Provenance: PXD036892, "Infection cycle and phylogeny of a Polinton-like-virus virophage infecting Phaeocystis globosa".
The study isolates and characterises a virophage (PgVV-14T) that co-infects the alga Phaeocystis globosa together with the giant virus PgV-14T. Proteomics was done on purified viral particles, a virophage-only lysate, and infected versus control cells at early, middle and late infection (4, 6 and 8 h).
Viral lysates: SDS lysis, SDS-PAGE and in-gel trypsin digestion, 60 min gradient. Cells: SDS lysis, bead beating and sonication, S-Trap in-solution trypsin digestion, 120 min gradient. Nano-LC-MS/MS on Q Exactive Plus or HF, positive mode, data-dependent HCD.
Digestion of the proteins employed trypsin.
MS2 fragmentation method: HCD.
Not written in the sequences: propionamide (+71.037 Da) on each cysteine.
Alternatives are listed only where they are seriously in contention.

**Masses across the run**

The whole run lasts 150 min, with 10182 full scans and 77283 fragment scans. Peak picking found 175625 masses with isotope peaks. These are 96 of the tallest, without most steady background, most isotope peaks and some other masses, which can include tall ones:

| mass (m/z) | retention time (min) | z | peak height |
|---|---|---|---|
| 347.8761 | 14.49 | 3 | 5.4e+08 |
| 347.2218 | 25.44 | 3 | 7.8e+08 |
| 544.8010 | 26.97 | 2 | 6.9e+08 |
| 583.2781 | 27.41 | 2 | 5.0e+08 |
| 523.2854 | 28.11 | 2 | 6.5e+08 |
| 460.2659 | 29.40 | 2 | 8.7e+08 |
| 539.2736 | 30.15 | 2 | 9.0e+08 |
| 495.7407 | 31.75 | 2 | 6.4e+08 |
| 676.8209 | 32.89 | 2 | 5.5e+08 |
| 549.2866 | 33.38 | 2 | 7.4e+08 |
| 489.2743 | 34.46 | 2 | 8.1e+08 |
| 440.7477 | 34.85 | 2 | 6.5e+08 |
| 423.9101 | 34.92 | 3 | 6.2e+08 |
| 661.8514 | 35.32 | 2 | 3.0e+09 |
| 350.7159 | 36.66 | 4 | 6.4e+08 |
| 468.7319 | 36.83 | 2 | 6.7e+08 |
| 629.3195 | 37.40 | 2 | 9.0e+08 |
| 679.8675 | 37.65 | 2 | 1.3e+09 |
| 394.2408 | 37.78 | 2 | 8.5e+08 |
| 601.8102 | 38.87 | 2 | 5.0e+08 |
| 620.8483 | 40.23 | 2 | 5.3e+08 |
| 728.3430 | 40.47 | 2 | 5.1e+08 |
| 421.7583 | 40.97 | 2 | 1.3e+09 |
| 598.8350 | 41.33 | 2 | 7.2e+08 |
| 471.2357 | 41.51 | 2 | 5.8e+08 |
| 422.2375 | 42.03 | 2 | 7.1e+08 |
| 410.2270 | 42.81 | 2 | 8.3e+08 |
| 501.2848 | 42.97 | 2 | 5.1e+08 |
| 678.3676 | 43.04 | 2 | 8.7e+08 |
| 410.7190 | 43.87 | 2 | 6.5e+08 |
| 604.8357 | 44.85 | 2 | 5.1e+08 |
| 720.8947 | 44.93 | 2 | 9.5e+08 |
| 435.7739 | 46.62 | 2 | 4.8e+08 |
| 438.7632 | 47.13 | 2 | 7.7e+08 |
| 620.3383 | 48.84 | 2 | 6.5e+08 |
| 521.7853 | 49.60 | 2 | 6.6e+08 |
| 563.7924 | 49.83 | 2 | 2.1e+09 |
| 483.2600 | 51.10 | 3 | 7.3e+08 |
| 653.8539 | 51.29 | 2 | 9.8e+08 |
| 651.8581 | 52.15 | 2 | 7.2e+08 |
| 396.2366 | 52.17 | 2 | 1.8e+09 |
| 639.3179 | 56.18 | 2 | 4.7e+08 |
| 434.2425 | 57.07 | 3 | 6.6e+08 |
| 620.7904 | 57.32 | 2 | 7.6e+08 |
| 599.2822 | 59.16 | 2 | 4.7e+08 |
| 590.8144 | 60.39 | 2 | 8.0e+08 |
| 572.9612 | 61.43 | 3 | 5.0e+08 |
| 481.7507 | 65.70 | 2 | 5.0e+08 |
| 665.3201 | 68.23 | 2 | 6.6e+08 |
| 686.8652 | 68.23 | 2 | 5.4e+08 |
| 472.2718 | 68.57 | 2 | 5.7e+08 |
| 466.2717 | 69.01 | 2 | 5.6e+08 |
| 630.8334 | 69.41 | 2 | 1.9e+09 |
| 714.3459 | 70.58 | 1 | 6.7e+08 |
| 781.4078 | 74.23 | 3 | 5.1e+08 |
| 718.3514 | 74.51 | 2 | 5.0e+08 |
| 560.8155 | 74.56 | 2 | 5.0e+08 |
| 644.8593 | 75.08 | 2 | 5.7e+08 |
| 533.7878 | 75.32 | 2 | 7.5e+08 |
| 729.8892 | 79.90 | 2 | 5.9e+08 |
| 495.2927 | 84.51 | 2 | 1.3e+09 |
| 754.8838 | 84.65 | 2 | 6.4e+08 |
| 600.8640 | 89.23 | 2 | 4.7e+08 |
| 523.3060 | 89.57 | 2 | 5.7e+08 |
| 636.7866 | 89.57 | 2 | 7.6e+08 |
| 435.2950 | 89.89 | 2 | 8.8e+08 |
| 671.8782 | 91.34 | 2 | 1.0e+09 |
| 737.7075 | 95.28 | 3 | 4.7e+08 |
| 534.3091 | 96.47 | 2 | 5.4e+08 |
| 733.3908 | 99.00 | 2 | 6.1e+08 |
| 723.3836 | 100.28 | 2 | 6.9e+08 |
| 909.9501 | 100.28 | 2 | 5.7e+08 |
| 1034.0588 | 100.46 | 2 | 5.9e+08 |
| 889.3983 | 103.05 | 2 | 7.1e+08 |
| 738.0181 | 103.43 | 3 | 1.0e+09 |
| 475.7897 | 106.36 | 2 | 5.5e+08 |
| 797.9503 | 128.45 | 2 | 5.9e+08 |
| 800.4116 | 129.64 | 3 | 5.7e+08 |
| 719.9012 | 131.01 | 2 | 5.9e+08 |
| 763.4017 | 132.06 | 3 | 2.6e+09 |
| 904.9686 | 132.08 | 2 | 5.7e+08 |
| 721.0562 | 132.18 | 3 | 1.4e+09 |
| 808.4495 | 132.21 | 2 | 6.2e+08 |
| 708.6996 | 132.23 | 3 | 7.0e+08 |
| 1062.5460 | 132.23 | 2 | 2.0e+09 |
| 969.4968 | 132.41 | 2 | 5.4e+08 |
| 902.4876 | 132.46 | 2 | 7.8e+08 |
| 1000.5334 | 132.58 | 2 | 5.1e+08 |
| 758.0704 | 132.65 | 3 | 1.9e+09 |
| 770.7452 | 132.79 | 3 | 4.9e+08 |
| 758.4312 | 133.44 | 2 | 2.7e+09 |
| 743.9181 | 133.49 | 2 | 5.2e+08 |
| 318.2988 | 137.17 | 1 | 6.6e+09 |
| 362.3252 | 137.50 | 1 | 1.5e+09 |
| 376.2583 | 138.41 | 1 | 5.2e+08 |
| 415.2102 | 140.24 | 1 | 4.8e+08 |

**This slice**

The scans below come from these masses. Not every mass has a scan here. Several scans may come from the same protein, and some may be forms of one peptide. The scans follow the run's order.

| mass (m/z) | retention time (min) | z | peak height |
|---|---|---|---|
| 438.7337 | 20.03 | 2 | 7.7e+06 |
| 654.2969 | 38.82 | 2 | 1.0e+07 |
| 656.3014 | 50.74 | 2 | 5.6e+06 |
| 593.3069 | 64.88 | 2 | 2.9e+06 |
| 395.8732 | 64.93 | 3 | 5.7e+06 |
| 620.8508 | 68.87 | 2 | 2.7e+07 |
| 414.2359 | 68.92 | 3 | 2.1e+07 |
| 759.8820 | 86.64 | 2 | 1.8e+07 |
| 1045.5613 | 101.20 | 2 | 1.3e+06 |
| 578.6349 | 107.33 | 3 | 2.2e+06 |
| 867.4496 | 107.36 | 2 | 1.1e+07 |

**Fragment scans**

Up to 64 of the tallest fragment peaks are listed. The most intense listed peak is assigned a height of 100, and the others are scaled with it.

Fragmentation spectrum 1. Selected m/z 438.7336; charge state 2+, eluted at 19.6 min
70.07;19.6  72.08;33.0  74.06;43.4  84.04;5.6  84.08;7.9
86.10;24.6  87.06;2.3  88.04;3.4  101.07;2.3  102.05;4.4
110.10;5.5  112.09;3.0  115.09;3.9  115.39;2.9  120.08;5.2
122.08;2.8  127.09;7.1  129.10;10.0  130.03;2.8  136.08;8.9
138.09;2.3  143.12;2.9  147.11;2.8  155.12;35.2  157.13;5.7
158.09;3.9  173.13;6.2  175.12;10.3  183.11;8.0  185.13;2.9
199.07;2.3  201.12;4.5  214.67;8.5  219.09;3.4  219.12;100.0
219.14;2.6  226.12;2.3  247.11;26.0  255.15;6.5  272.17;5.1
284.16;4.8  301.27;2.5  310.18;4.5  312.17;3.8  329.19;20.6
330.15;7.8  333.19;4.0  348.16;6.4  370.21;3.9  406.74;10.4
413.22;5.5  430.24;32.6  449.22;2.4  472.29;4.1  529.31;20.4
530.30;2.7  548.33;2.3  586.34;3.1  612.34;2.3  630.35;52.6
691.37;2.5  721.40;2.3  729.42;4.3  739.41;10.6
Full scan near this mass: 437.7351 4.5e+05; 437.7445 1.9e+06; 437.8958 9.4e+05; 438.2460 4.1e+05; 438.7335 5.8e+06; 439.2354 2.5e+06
Peak labels: 175.12 -> y1; 272.17 -> y2; 329.19 -> y3; 430.24 -> y4; 529.31 -> y5; 630.35 -> y6; 729.42 -> y7; 247.11 -> b2; 348.16 -> b3; 158.09 -> y1-NH3; 255.15 -> y2-NH3; 312.17 -> y3-NH3; 413.22 -> y4-NH3; 612.34 -> y6-H2O; 183.11 -> b2-CH4SO; 284.16 -> b3-CH4SO; 330.15 -> b3-H2O; 219.12 -> a2; 406.74 -> precursor-CH4SO^2; 173.13 -> VT-CO internal; 201.12 -> VT internal; 70.07 -> immonium P; 72.08 -> immonium V; 74.06 -> immonium T; 112.09 -> immonium R-NH3
Suggested sequence: M[+15.9949]VTVTGPR
Match confidence: 99%

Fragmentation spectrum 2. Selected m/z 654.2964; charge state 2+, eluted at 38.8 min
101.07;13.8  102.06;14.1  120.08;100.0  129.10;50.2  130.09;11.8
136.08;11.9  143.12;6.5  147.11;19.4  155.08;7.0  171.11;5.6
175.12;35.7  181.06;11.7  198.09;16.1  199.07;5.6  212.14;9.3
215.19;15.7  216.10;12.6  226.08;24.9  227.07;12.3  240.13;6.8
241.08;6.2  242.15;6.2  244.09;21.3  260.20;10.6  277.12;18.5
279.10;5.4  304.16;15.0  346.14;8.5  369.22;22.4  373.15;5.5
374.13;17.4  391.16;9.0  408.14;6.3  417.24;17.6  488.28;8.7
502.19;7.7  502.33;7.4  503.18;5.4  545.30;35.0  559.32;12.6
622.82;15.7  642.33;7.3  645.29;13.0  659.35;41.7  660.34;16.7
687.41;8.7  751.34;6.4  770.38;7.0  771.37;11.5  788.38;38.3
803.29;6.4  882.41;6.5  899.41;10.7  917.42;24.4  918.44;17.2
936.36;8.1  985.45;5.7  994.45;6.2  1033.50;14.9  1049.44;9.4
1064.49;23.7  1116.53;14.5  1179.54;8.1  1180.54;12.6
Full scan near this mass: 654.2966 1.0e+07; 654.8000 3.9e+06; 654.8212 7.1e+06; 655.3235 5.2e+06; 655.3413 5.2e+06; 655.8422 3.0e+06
Peak labels: 175.12 -> y1; 304.16 -> y2; 417.24 -> y3; 488.28 -> y4; 545.30 -> y5; 659.35 -> y6; 788.38 -> y7; 917.42 -> y8; 1064.49 -> y9; 1179.54 -> y10; 244.09 -> b2; 391.16 -> b3; 642.33 -> y6-NH3; 770.38 -> y7-H2O; 771.37 -> y7-NH3; 226.08 -> b2-H2O; 227.07 -> b2-NH3; 373.15 -> b3-H2O; 374.13 -> b3-NH3; 502.19 -> b4-H2O; 503.18 -> b4-NH3; 803.29 -> b7-NH3; 101.07 -> a1; 216.10 -> a2; 645.29 -> precursor-H2O^2; 242.15 -> GAL internal; 277.12 -> FE internal; 102.06 -> immonium E; 120.08 -> immonium F
Suggested sequence: QDFEENGALER
Match confidence: 99%

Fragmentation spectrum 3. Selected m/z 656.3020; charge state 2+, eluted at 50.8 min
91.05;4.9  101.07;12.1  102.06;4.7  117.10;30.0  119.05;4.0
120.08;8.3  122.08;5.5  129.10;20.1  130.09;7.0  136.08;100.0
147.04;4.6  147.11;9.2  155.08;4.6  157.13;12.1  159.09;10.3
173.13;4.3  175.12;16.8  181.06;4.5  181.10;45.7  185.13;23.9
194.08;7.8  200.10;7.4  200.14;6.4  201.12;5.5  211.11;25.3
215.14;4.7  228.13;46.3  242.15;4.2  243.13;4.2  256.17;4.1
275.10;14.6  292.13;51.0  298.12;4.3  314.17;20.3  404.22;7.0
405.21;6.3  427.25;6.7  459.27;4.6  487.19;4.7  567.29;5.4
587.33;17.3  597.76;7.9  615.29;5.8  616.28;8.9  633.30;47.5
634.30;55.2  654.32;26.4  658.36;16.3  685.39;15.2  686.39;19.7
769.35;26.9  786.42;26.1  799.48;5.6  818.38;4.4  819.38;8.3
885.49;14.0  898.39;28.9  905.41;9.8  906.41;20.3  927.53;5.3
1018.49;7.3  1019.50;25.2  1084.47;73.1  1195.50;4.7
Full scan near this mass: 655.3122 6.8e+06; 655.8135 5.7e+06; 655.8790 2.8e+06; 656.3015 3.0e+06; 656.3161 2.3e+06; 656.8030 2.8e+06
Peak labels: 175.12 -> y1; 404.22 -> y3; 567.29 -> y4; 654.32 -> y5; 769.35 -> y6; 898.39 -> y7; 1084.47 -> y8; 228.13 -> b2; 1195.50 -> y9-NH3; 597.76 -> y9-H2O^2; 211.11 -> b2-NH3; 200.14 -> a2; 101.07 -> immonium Q; 102.06 -> immonium E; 136.08 -> immonium Y; 159.09 -> immonium W
Suggested sequence: VQWEDSYTQR
Match confidence: 99%

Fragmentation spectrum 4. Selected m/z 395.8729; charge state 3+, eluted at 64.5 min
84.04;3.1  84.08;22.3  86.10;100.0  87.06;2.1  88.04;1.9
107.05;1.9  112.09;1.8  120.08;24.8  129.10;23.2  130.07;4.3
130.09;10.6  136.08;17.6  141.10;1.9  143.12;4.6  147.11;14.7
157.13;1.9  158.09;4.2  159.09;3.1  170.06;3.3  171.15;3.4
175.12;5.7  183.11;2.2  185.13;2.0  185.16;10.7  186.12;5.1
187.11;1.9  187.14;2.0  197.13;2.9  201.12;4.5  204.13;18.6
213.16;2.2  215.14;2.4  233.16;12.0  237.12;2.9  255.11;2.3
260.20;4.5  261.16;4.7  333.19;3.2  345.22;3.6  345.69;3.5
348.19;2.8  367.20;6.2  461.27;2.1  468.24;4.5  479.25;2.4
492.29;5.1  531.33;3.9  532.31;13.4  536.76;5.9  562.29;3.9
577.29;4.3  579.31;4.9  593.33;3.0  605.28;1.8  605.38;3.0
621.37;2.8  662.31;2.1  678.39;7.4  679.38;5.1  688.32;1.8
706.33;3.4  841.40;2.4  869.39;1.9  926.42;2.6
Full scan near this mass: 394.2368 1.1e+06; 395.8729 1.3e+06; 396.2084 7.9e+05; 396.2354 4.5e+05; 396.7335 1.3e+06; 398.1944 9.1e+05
Peak labels: 147.11 -> y1; 204.13 -> y2; 367.20 -> y3; 468.24 -> y4; 479.25 -> y7^2; 536.76 -> y8^2; 129.10 -> y1-H2O; 130.09 -> y1-NH3; 186.12 -> y2-H2O; 187.11 -> y2-NH3; 201.12 -> a2; 605.28 -> DRWF internal; 84.08 -> immonium K-NH3; 86.10 -> immonium L/I; 88.04 -> immonium D; 112.09 -> immonium R-NH3; 120.08 -> immonium F; 136.08 -> immonium Y; 159.09 -> immonium W
Suggested sequence: IDRWFTYGK
Match confidence: 99%

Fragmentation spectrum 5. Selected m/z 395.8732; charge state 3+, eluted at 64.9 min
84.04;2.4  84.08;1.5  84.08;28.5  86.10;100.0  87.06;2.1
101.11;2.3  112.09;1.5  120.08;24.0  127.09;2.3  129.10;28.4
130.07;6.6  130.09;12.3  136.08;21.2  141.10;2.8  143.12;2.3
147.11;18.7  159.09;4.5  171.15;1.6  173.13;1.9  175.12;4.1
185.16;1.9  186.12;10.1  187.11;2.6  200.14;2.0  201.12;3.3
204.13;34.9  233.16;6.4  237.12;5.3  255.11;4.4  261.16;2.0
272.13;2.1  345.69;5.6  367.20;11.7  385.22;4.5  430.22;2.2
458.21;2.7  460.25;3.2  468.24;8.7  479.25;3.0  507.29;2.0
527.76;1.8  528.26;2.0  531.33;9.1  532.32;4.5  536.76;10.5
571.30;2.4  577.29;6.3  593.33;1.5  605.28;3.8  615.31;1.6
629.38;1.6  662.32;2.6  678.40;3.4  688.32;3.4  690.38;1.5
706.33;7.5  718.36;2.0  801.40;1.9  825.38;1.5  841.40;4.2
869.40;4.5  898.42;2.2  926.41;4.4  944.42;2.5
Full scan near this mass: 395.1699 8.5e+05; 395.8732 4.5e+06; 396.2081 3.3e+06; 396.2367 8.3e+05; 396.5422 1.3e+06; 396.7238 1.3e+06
The same precursor as scan 4 and at about the same time. Recurring here: scan 4's y1, y2, y3, y4, y7^2 and y8^2.
Peak labels: 147.11 -> y1; 204.13 -> y2; 367.20 -> y3; 468.24 -> y4; 615.31 -> y5; 801.40 -> y6; 479.25 -> y7^2; 536.76 -> y8^2; 385.22 -> b3; 571.30 -> b4; 718.36 -> b5; 129.10 -> y1-H2O; 130.09 -> y1-NH3; 186.12 -> y2-H2O; 187.11 -> y2-NH3; 527.76 -> y8-H2O^2; 201.12 -> a2; 690.38 -> a5; 272.13 -> DR internal; 458.21 -> DRW internal; 605.28 -> DRWF internal; 84.08 -> immonium K-NH3; 86.10 -> immonium L/I; 101.11 -> immonium K; 112.09 -> immonium R-NH3; 120.08 -> immonium F; 136.08 -> immonium Y; 159.09 -> immonium W; 528.26 -> y8-H2O^2 13C
Suggested sequence: IDRWFTYGK
Match confidence: 99%

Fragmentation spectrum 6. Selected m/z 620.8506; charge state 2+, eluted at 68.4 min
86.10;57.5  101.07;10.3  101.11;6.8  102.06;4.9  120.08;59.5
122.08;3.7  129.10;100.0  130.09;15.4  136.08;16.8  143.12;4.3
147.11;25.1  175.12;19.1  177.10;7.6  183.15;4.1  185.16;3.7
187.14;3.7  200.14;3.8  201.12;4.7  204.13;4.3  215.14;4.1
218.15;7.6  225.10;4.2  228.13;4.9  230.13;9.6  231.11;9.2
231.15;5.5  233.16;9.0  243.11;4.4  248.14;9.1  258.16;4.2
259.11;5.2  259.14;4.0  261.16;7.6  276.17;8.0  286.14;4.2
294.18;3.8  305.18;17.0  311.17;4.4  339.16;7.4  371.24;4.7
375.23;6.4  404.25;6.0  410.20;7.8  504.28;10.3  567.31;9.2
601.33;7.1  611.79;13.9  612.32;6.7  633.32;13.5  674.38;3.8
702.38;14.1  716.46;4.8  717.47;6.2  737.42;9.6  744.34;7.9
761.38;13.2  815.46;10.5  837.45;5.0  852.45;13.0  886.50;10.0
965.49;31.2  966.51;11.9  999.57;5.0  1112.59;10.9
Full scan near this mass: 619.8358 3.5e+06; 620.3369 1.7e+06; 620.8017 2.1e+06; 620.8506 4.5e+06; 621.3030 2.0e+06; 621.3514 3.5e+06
Peak labels: 147.11 -> y1; 218.15 -> y2; 305.18 -> y3; 404.25 -> y4; 567.31 -> y5; 737.42 -> y7; 852.45 -> y8; 1112.59 -> y10; 276.17 -> b2; 504.28 -> b4; 674.38 -> b6; 837.45 -> b7; 129.10 -> y1-H2O; 130.09 -> y1-NH3; 200.14 -> y2-H2O; 201.12 -> y2-NH3; 258.16 -> b2-H2O; 259.14 -> b2-NH3; 371.24 -> b3-H2O; 101.11 -> a1; 233.16 -> FL-CO internal; 261.16 -> FL internal; 286.14 -> LDG internal; 86.10 -> immonium L/I; 120.08 -> immonium F; 136.08 -> immonium Y
Suggested sequence: KFLDGIYVSAK
Match confidence: 99%

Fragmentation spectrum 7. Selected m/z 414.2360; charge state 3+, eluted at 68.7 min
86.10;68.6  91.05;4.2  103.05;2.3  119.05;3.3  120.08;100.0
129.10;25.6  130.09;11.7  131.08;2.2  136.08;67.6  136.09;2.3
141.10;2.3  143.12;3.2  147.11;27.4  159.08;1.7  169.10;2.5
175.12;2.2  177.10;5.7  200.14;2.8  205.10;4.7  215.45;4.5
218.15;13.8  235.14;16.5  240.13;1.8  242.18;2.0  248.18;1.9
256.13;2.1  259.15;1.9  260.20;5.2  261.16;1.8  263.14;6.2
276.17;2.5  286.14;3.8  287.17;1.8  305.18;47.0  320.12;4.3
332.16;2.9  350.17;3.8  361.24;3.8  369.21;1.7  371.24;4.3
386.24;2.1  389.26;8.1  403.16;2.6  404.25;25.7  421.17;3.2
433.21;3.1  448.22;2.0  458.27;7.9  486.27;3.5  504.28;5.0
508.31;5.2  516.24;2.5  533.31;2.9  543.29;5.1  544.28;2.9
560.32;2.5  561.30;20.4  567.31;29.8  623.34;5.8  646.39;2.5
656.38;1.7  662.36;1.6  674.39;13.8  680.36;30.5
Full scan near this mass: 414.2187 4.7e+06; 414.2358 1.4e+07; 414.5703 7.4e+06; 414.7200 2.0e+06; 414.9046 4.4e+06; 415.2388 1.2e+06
The same neutral mass as scan 6, in a different charge state and at about the same time. The peaks in common include scan 6's b2, b4, b6, y1, y2, y3, y4 and y5.
Peak labels: 147.11 -> y1; 218.15 -> y2; 305.18 -> y3; 404.25 -> y4; 567.31 -> y5; 369.21 -> y7^2; 276.17 -> b2; 389.26 -> b3; 504.28 -> b4; 561.30 -> b5; 674.39 -> b6; 129.10 -> y1-H2O; 130.09 -> y1-NH3; 200.14 -> y2-H2O; 287.17 -> y3-H2O; 386.24 -> y4-H2O; 259.15 -> b2-NH3; 486.27 -> b4-H2O; 543.29 -> b5-H2O; 656.38 -> b6-H2O; 248.18 -> a2; 533.31 -> a5; 646.39 -> a6; 131.08 -> SA-CO internal; 159.08 -> SA internal; 235.14 -> YV-CO internal; 261.16 -> FL internal; 263.14 -> YV internal; 286.14 -> LDG internal; 332.16 -> YVS-H2O internal; 350.17 -> YVS internal; 433.21 -> FLDG internal; 86.10 -> immonium L/I; 120.08 -> immonium F; 136.08 -> immonium Y
Suggested sequence: KFLDGIYVSAK
Match confidence: 99%

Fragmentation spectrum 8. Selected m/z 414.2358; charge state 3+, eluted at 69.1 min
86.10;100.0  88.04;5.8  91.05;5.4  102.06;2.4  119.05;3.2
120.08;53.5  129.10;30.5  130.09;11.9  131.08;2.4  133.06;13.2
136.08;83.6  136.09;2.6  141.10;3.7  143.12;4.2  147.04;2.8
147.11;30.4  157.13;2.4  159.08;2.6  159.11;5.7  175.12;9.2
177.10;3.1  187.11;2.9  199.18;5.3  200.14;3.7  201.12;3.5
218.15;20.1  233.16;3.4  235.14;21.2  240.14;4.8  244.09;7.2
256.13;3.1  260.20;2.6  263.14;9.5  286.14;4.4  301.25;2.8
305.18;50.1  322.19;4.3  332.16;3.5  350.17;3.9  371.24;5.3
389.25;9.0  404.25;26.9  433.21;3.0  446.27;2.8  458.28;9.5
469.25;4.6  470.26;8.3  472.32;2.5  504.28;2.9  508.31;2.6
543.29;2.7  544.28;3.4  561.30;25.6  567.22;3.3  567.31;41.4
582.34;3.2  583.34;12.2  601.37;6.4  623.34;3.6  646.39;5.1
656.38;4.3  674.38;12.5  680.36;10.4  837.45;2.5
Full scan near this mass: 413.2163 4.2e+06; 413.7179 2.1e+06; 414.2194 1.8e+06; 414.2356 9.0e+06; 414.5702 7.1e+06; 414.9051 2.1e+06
Same precursor as scan 7 and at about the same time. The peaks in common include scan 7's b4, b5, b6, y1, y2, y3, y4 and y5.
Peak labels: 147.11 -> y1; 218.15 -> y2; 305.18 -> y3; 404.25 -> y4; 567.31 -> y5; 389.25 -> b3; 504.28 -> b4; 561.30 -> b5; 674.38 -> b6; 837.45 -> b7; 129.10 -> y1-H2O; 130.09 -> y1-NH3; 200.14 -> y2-H2O; 201.12 -> y2-NH3; 543.29 -> b5-H2O; 656.38 -> b6-H2O; 646.39 -> a6; 131.08 -> SA-CO internal; 159.08 -> SA internal; 159.11 -> VS-CO internal; 187.11 -> VS internal; 235.14 -> YV-CO internal; 263.14 -> YV internal; 286.14 -> LDG internal; 332.16 -> YVS-H2O internal; 350.17 -> YVS internal; 433.21 -> FLDG internal; 86.10 -> immonium L/I; 88.04 -> immonium D; 120.08 -> immonium F; 136.08 -> immonium Y
Suggested sequence: KFLDGIYVSAK
Match confidence: 99%

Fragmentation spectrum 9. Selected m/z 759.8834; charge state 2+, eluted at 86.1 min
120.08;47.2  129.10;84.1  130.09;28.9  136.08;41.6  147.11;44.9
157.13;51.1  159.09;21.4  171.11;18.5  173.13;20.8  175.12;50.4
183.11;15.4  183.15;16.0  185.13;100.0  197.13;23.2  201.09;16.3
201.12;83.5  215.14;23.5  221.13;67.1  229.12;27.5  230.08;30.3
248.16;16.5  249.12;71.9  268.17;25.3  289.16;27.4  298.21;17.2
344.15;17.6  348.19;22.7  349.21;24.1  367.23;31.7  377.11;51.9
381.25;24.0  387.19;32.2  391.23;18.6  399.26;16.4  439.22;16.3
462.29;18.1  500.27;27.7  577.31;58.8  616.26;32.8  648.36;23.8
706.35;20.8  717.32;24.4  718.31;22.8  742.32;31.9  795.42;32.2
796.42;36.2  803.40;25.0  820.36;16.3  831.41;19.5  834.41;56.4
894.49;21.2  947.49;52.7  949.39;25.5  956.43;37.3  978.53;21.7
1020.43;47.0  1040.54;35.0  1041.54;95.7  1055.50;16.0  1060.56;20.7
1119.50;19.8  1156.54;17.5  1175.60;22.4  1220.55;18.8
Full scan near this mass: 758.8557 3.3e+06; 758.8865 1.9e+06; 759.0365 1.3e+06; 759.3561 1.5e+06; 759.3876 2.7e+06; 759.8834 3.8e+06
Peak labels: 147.11 -> y1; 439.22 -> y3; 820.36 -> y6; 949.39 -> y7; 1020.43 -> y8; 1119.50 -> y9; 1220.55 -> y10; 185.13 -> b2; 298.21 -> b3; 399.26 -> b4; 129.10 -> y1-H2O; 130.09 -> y1-NH3; 956.43 -> y8-CH4SO; 1055.50 -> y9-CH4SO; 381.25 -> b4-H2O; 157.13 -> a2; 136.08 -> immonium Y
Suggested sequence: IALTVAEYM[+15.9949]AYEK as its M+1 isotope
Match confidence: 99%

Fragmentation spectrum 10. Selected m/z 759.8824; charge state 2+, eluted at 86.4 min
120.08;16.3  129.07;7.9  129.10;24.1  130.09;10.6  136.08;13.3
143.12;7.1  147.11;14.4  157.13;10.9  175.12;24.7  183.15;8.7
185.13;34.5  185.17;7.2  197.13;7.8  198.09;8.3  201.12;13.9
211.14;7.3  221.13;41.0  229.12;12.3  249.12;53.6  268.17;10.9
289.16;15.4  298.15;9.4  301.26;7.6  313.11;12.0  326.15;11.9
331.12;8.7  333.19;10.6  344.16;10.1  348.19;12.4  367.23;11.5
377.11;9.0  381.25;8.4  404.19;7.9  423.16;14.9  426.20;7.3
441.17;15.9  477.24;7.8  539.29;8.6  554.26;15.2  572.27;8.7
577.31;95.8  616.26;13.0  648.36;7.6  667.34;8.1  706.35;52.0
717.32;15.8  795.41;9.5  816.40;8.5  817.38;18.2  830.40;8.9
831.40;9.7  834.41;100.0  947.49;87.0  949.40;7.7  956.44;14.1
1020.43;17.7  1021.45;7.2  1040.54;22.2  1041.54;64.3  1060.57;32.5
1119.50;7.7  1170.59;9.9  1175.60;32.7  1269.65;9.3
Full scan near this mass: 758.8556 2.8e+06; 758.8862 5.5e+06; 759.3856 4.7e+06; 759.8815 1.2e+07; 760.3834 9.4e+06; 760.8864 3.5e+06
Peak labels: 147.11 -> y1; 949.40 -> y7; 1020.43 -> y8; 1119.50 -> y9; 185.13 -> b2; 129.10 -> y1-H2O; 130.09 -> y1-NH3; 956.44 -> y8-CH4SO; 381.25 -> b4-H2O; 157.13 -> a2; 136.08 -> immonium Y
Suggested sequence: IALTVAEYM[+15.9949]AYEK as its M+1 isotope
Match confidence: 80%
Other contenders: anything else (prob. 20%)

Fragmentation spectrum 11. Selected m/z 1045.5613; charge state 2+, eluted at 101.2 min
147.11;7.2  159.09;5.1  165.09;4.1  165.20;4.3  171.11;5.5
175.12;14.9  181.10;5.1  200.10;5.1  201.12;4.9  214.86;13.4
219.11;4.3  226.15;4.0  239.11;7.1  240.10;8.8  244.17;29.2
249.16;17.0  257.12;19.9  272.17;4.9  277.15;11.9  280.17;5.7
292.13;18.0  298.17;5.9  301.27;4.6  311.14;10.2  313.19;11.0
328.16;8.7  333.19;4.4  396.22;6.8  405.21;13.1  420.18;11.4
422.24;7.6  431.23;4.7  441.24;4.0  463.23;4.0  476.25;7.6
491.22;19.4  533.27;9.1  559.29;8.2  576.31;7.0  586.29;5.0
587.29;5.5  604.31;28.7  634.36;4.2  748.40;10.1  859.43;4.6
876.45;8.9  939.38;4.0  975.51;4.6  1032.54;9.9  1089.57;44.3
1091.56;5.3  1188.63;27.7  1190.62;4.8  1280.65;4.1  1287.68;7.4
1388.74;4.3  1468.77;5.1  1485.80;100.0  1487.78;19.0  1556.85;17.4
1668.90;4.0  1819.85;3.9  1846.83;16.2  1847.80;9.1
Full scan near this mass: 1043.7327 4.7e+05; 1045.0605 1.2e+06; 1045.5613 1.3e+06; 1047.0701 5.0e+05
Peak labels: 147.11 -> y1; 333.19 -> y2; 634.36 -> y5; 748.40 -> y6; 876.45 -> y7; 975.51 -> y8; 1032.54 -> y9; 1089.57 -> y10; 1188.63 -> y11; 1388.74 -> y13; 1485.80 -> y14; 1556.85 -> y15; 277.15 -> b2; 405.21 -> b3; 533.27 -> b4; 604.31 -> b5; 859.43 -> y7-NH3; 1468.77 -> y14-NH3; 586.29 -> b5-H2O; 587.29 -> b5-NH3; 249.16 -> a2; 576.31 -> a5; 200.10 -> QA internal; 201.12 -> TV internal; 257.12 -> QQ internal; 280.17 -> PTV-H2O internal; 292.13 -> YQ internal; 298.17 -> PTV internal; 313.19 -> VVGG internal; 328.16 -> QQA internal; 420.18 -> YQQ internal; 491.22 -> YQQA internal; 159.09 -> immonium W
Suggested sequence: IYQQAPTVVGGVQNTLSWK as its M+1 isotope
Match confidence: 99%

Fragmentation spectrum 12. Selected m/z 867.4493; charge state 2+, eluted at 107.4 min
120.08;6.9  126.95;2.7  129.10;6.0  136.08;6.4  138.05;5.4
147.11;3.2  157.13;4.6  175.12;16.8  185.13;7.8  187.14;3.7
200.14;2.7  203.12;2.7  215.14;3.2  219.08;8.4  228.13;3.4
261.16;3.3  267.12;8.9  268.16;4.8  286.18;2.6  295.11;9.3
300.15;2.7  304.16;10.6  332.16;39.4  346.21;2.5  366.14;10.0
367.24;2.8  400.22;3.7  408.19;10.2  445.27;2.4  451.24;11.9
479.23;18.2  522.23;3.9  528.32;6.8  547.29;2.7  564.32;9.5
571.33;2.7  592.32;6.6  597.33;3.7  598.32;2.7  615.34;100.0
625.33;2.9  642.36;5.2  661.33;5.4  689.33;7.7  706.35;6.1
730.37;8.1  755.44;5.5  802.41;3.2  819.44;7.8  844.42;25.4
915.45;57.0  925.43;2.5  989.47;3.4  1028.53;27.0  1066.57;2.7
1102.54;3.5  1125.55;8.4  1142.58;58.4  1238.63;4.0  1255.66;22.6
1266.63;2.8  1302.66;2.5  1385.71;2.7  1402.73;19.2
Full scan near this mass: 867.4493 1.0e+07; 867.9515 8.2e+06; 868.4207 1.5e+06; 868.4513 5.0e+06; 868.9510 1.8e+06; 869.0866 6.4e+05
Peak labels: 175.12 -> y1; 304.16 -> y2; 615.34 -> y5; 730.37 -> y6; 844.42 -> y7; 915.45 -> y8; 1028.53 -> y9; 1142.58 -> y10; 1255.66 -> y11; 1402.73 -> y12; 185.13 -> b2; 332.16 -> b3; 479.23 -> b4; 592.32 -> b5; 706.35 -> b6; 819.44 -> b7; 597.33 -> y5-H2O; 598.32 -> y5-NH3; 1125.55 -> y10-NH3; 1238.63 -> y11-NH3; 1385.71 -> y12-NH3; 268.16 -> b3-CH4SO; 528.32 -> b5-CH4SO; 642.36 -> b6-CH4SO; 689.33 -> b6-NH3; 755.44 -> b7-CH4SO; 802.41 -> b7-NH3; 157.13 -> a2; 451.24 -> a4; 564.32 -> a5; 187.14 -> TI-CO internal; 200.14 -> LN-CO internal; 215.14 -> TI internal; 219.08 -> AM[+15.9949] internal; 228.13 -> LN internal; 261.16 -> FL internal; 267.12 -> M[+15.9949]F-CO internal; 295.11 -> M[+15.9949]F internal; 366.14 -> AM[+15.9949]F internal; 408.19 -> M[+15.9949]FL internal; 522.23 -> M[+15.9949]FLN internal; 120.08 -> immonium F
Suggested sequence: LAM[+15.9949]FLNLANDPTIER
Match confidence: 99%

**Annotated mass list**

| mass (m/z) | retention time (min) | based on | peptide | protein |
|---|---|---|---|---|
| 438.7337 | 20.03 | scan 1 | M[+15.9949]VTVTGPR | Large ribosomal subunit protein uL6 alpha-beta domain-containing protein (A0A7S0HTH0) |
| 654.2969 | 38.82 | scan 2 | QDFEENGALER | Vacuolar proton pump subunit B (A0A7S0E5A3) |
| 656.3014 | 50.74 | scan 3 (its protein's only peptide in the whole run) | VQWEDSYTQR | NADH dehydrogenase [ubiquinone] iron-sulfur protein 4, mitochondrial (A0A7S0EV83) (rests on one peptide) |
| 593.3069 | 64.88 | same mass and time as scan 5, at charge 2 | IDRWFTYGK | Large ribosomal subunit protein uL6 alpha-beta domain-containing protein (A0A7S0HTH0) |
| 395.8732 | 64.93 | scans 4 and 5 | IDRWFTYGK | Large ribosomal subunit protein uL6 alpha-beta domain-containing protein (A0A7S0HTH0) |
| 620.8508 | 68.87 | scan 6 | KFLDGIYVSAK | Large ribosomal subunit protein uL6 alpha-beta domain-containing protein (A0A7S0HTH0) |
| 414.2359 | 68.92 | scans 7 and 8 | KFLDGIYVSAK | Large ribosomal subunit protein uL6 alpha-beta domain-containing protein (A0A7S0HTH0) |
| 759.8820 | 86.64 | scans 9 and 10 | IALTVAEYM[+15.9949]AYEK as its M+1 isotope | Vacuolar proton pump subunit B (A0A7S0E5A3) |
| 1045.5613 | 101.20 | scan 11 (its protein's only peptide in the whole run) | IYQQAPTVVGGVQNTLSWK as its M+1 isotope | NADH dehydrogenase [ubiquinone] iron-sulfur protein 4, mitochondrial (A0A7S0EV83) (rests on one peptide) |
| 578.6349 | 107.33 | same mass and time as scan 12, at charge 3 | LAM[+15.9949]FLNLANDPTIER | Vacuolar proton pump subunit B (A0A7S0E5A3) |
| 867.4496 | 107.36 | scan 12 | LAM[+15.9949]FLNLANDPTIER | Vacuolar proton pump subunit B (A0A7S0E5A3) |

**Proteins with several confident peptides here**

- Scans 1, 4, 5, 6, 7 and 8: 3 peptides of Large ribosomal subunit protein uL6 alpha-beta domain-containing protein (PANT1444_LOCUS13911, A0A7S0HTH0, Phaeocystis antarctica). These scans cover residues 42-49, 73-81 and 190-200 of its 206 residues.
- Scans 2, 9 and 12: 3 peptides of Vacuolar proton pump subunit B (PANT1444_LOCUS3517, A0A7S0E5A3, Phaeocystis antarctica). These scans cover residues 117-142 and 148-160 of its 379 residues. Scan 10 may belong here too.
- Scans 3 and 11: 2 peptides of NADH dehydrogenase [ubiquinone] iron-sulfur protein 4, mitochondrial (PANT1444_LOCUS13568, A0A7S0EV83, Phaeocystis antarctica). These scans cover residues 75-103 of its 199 residues.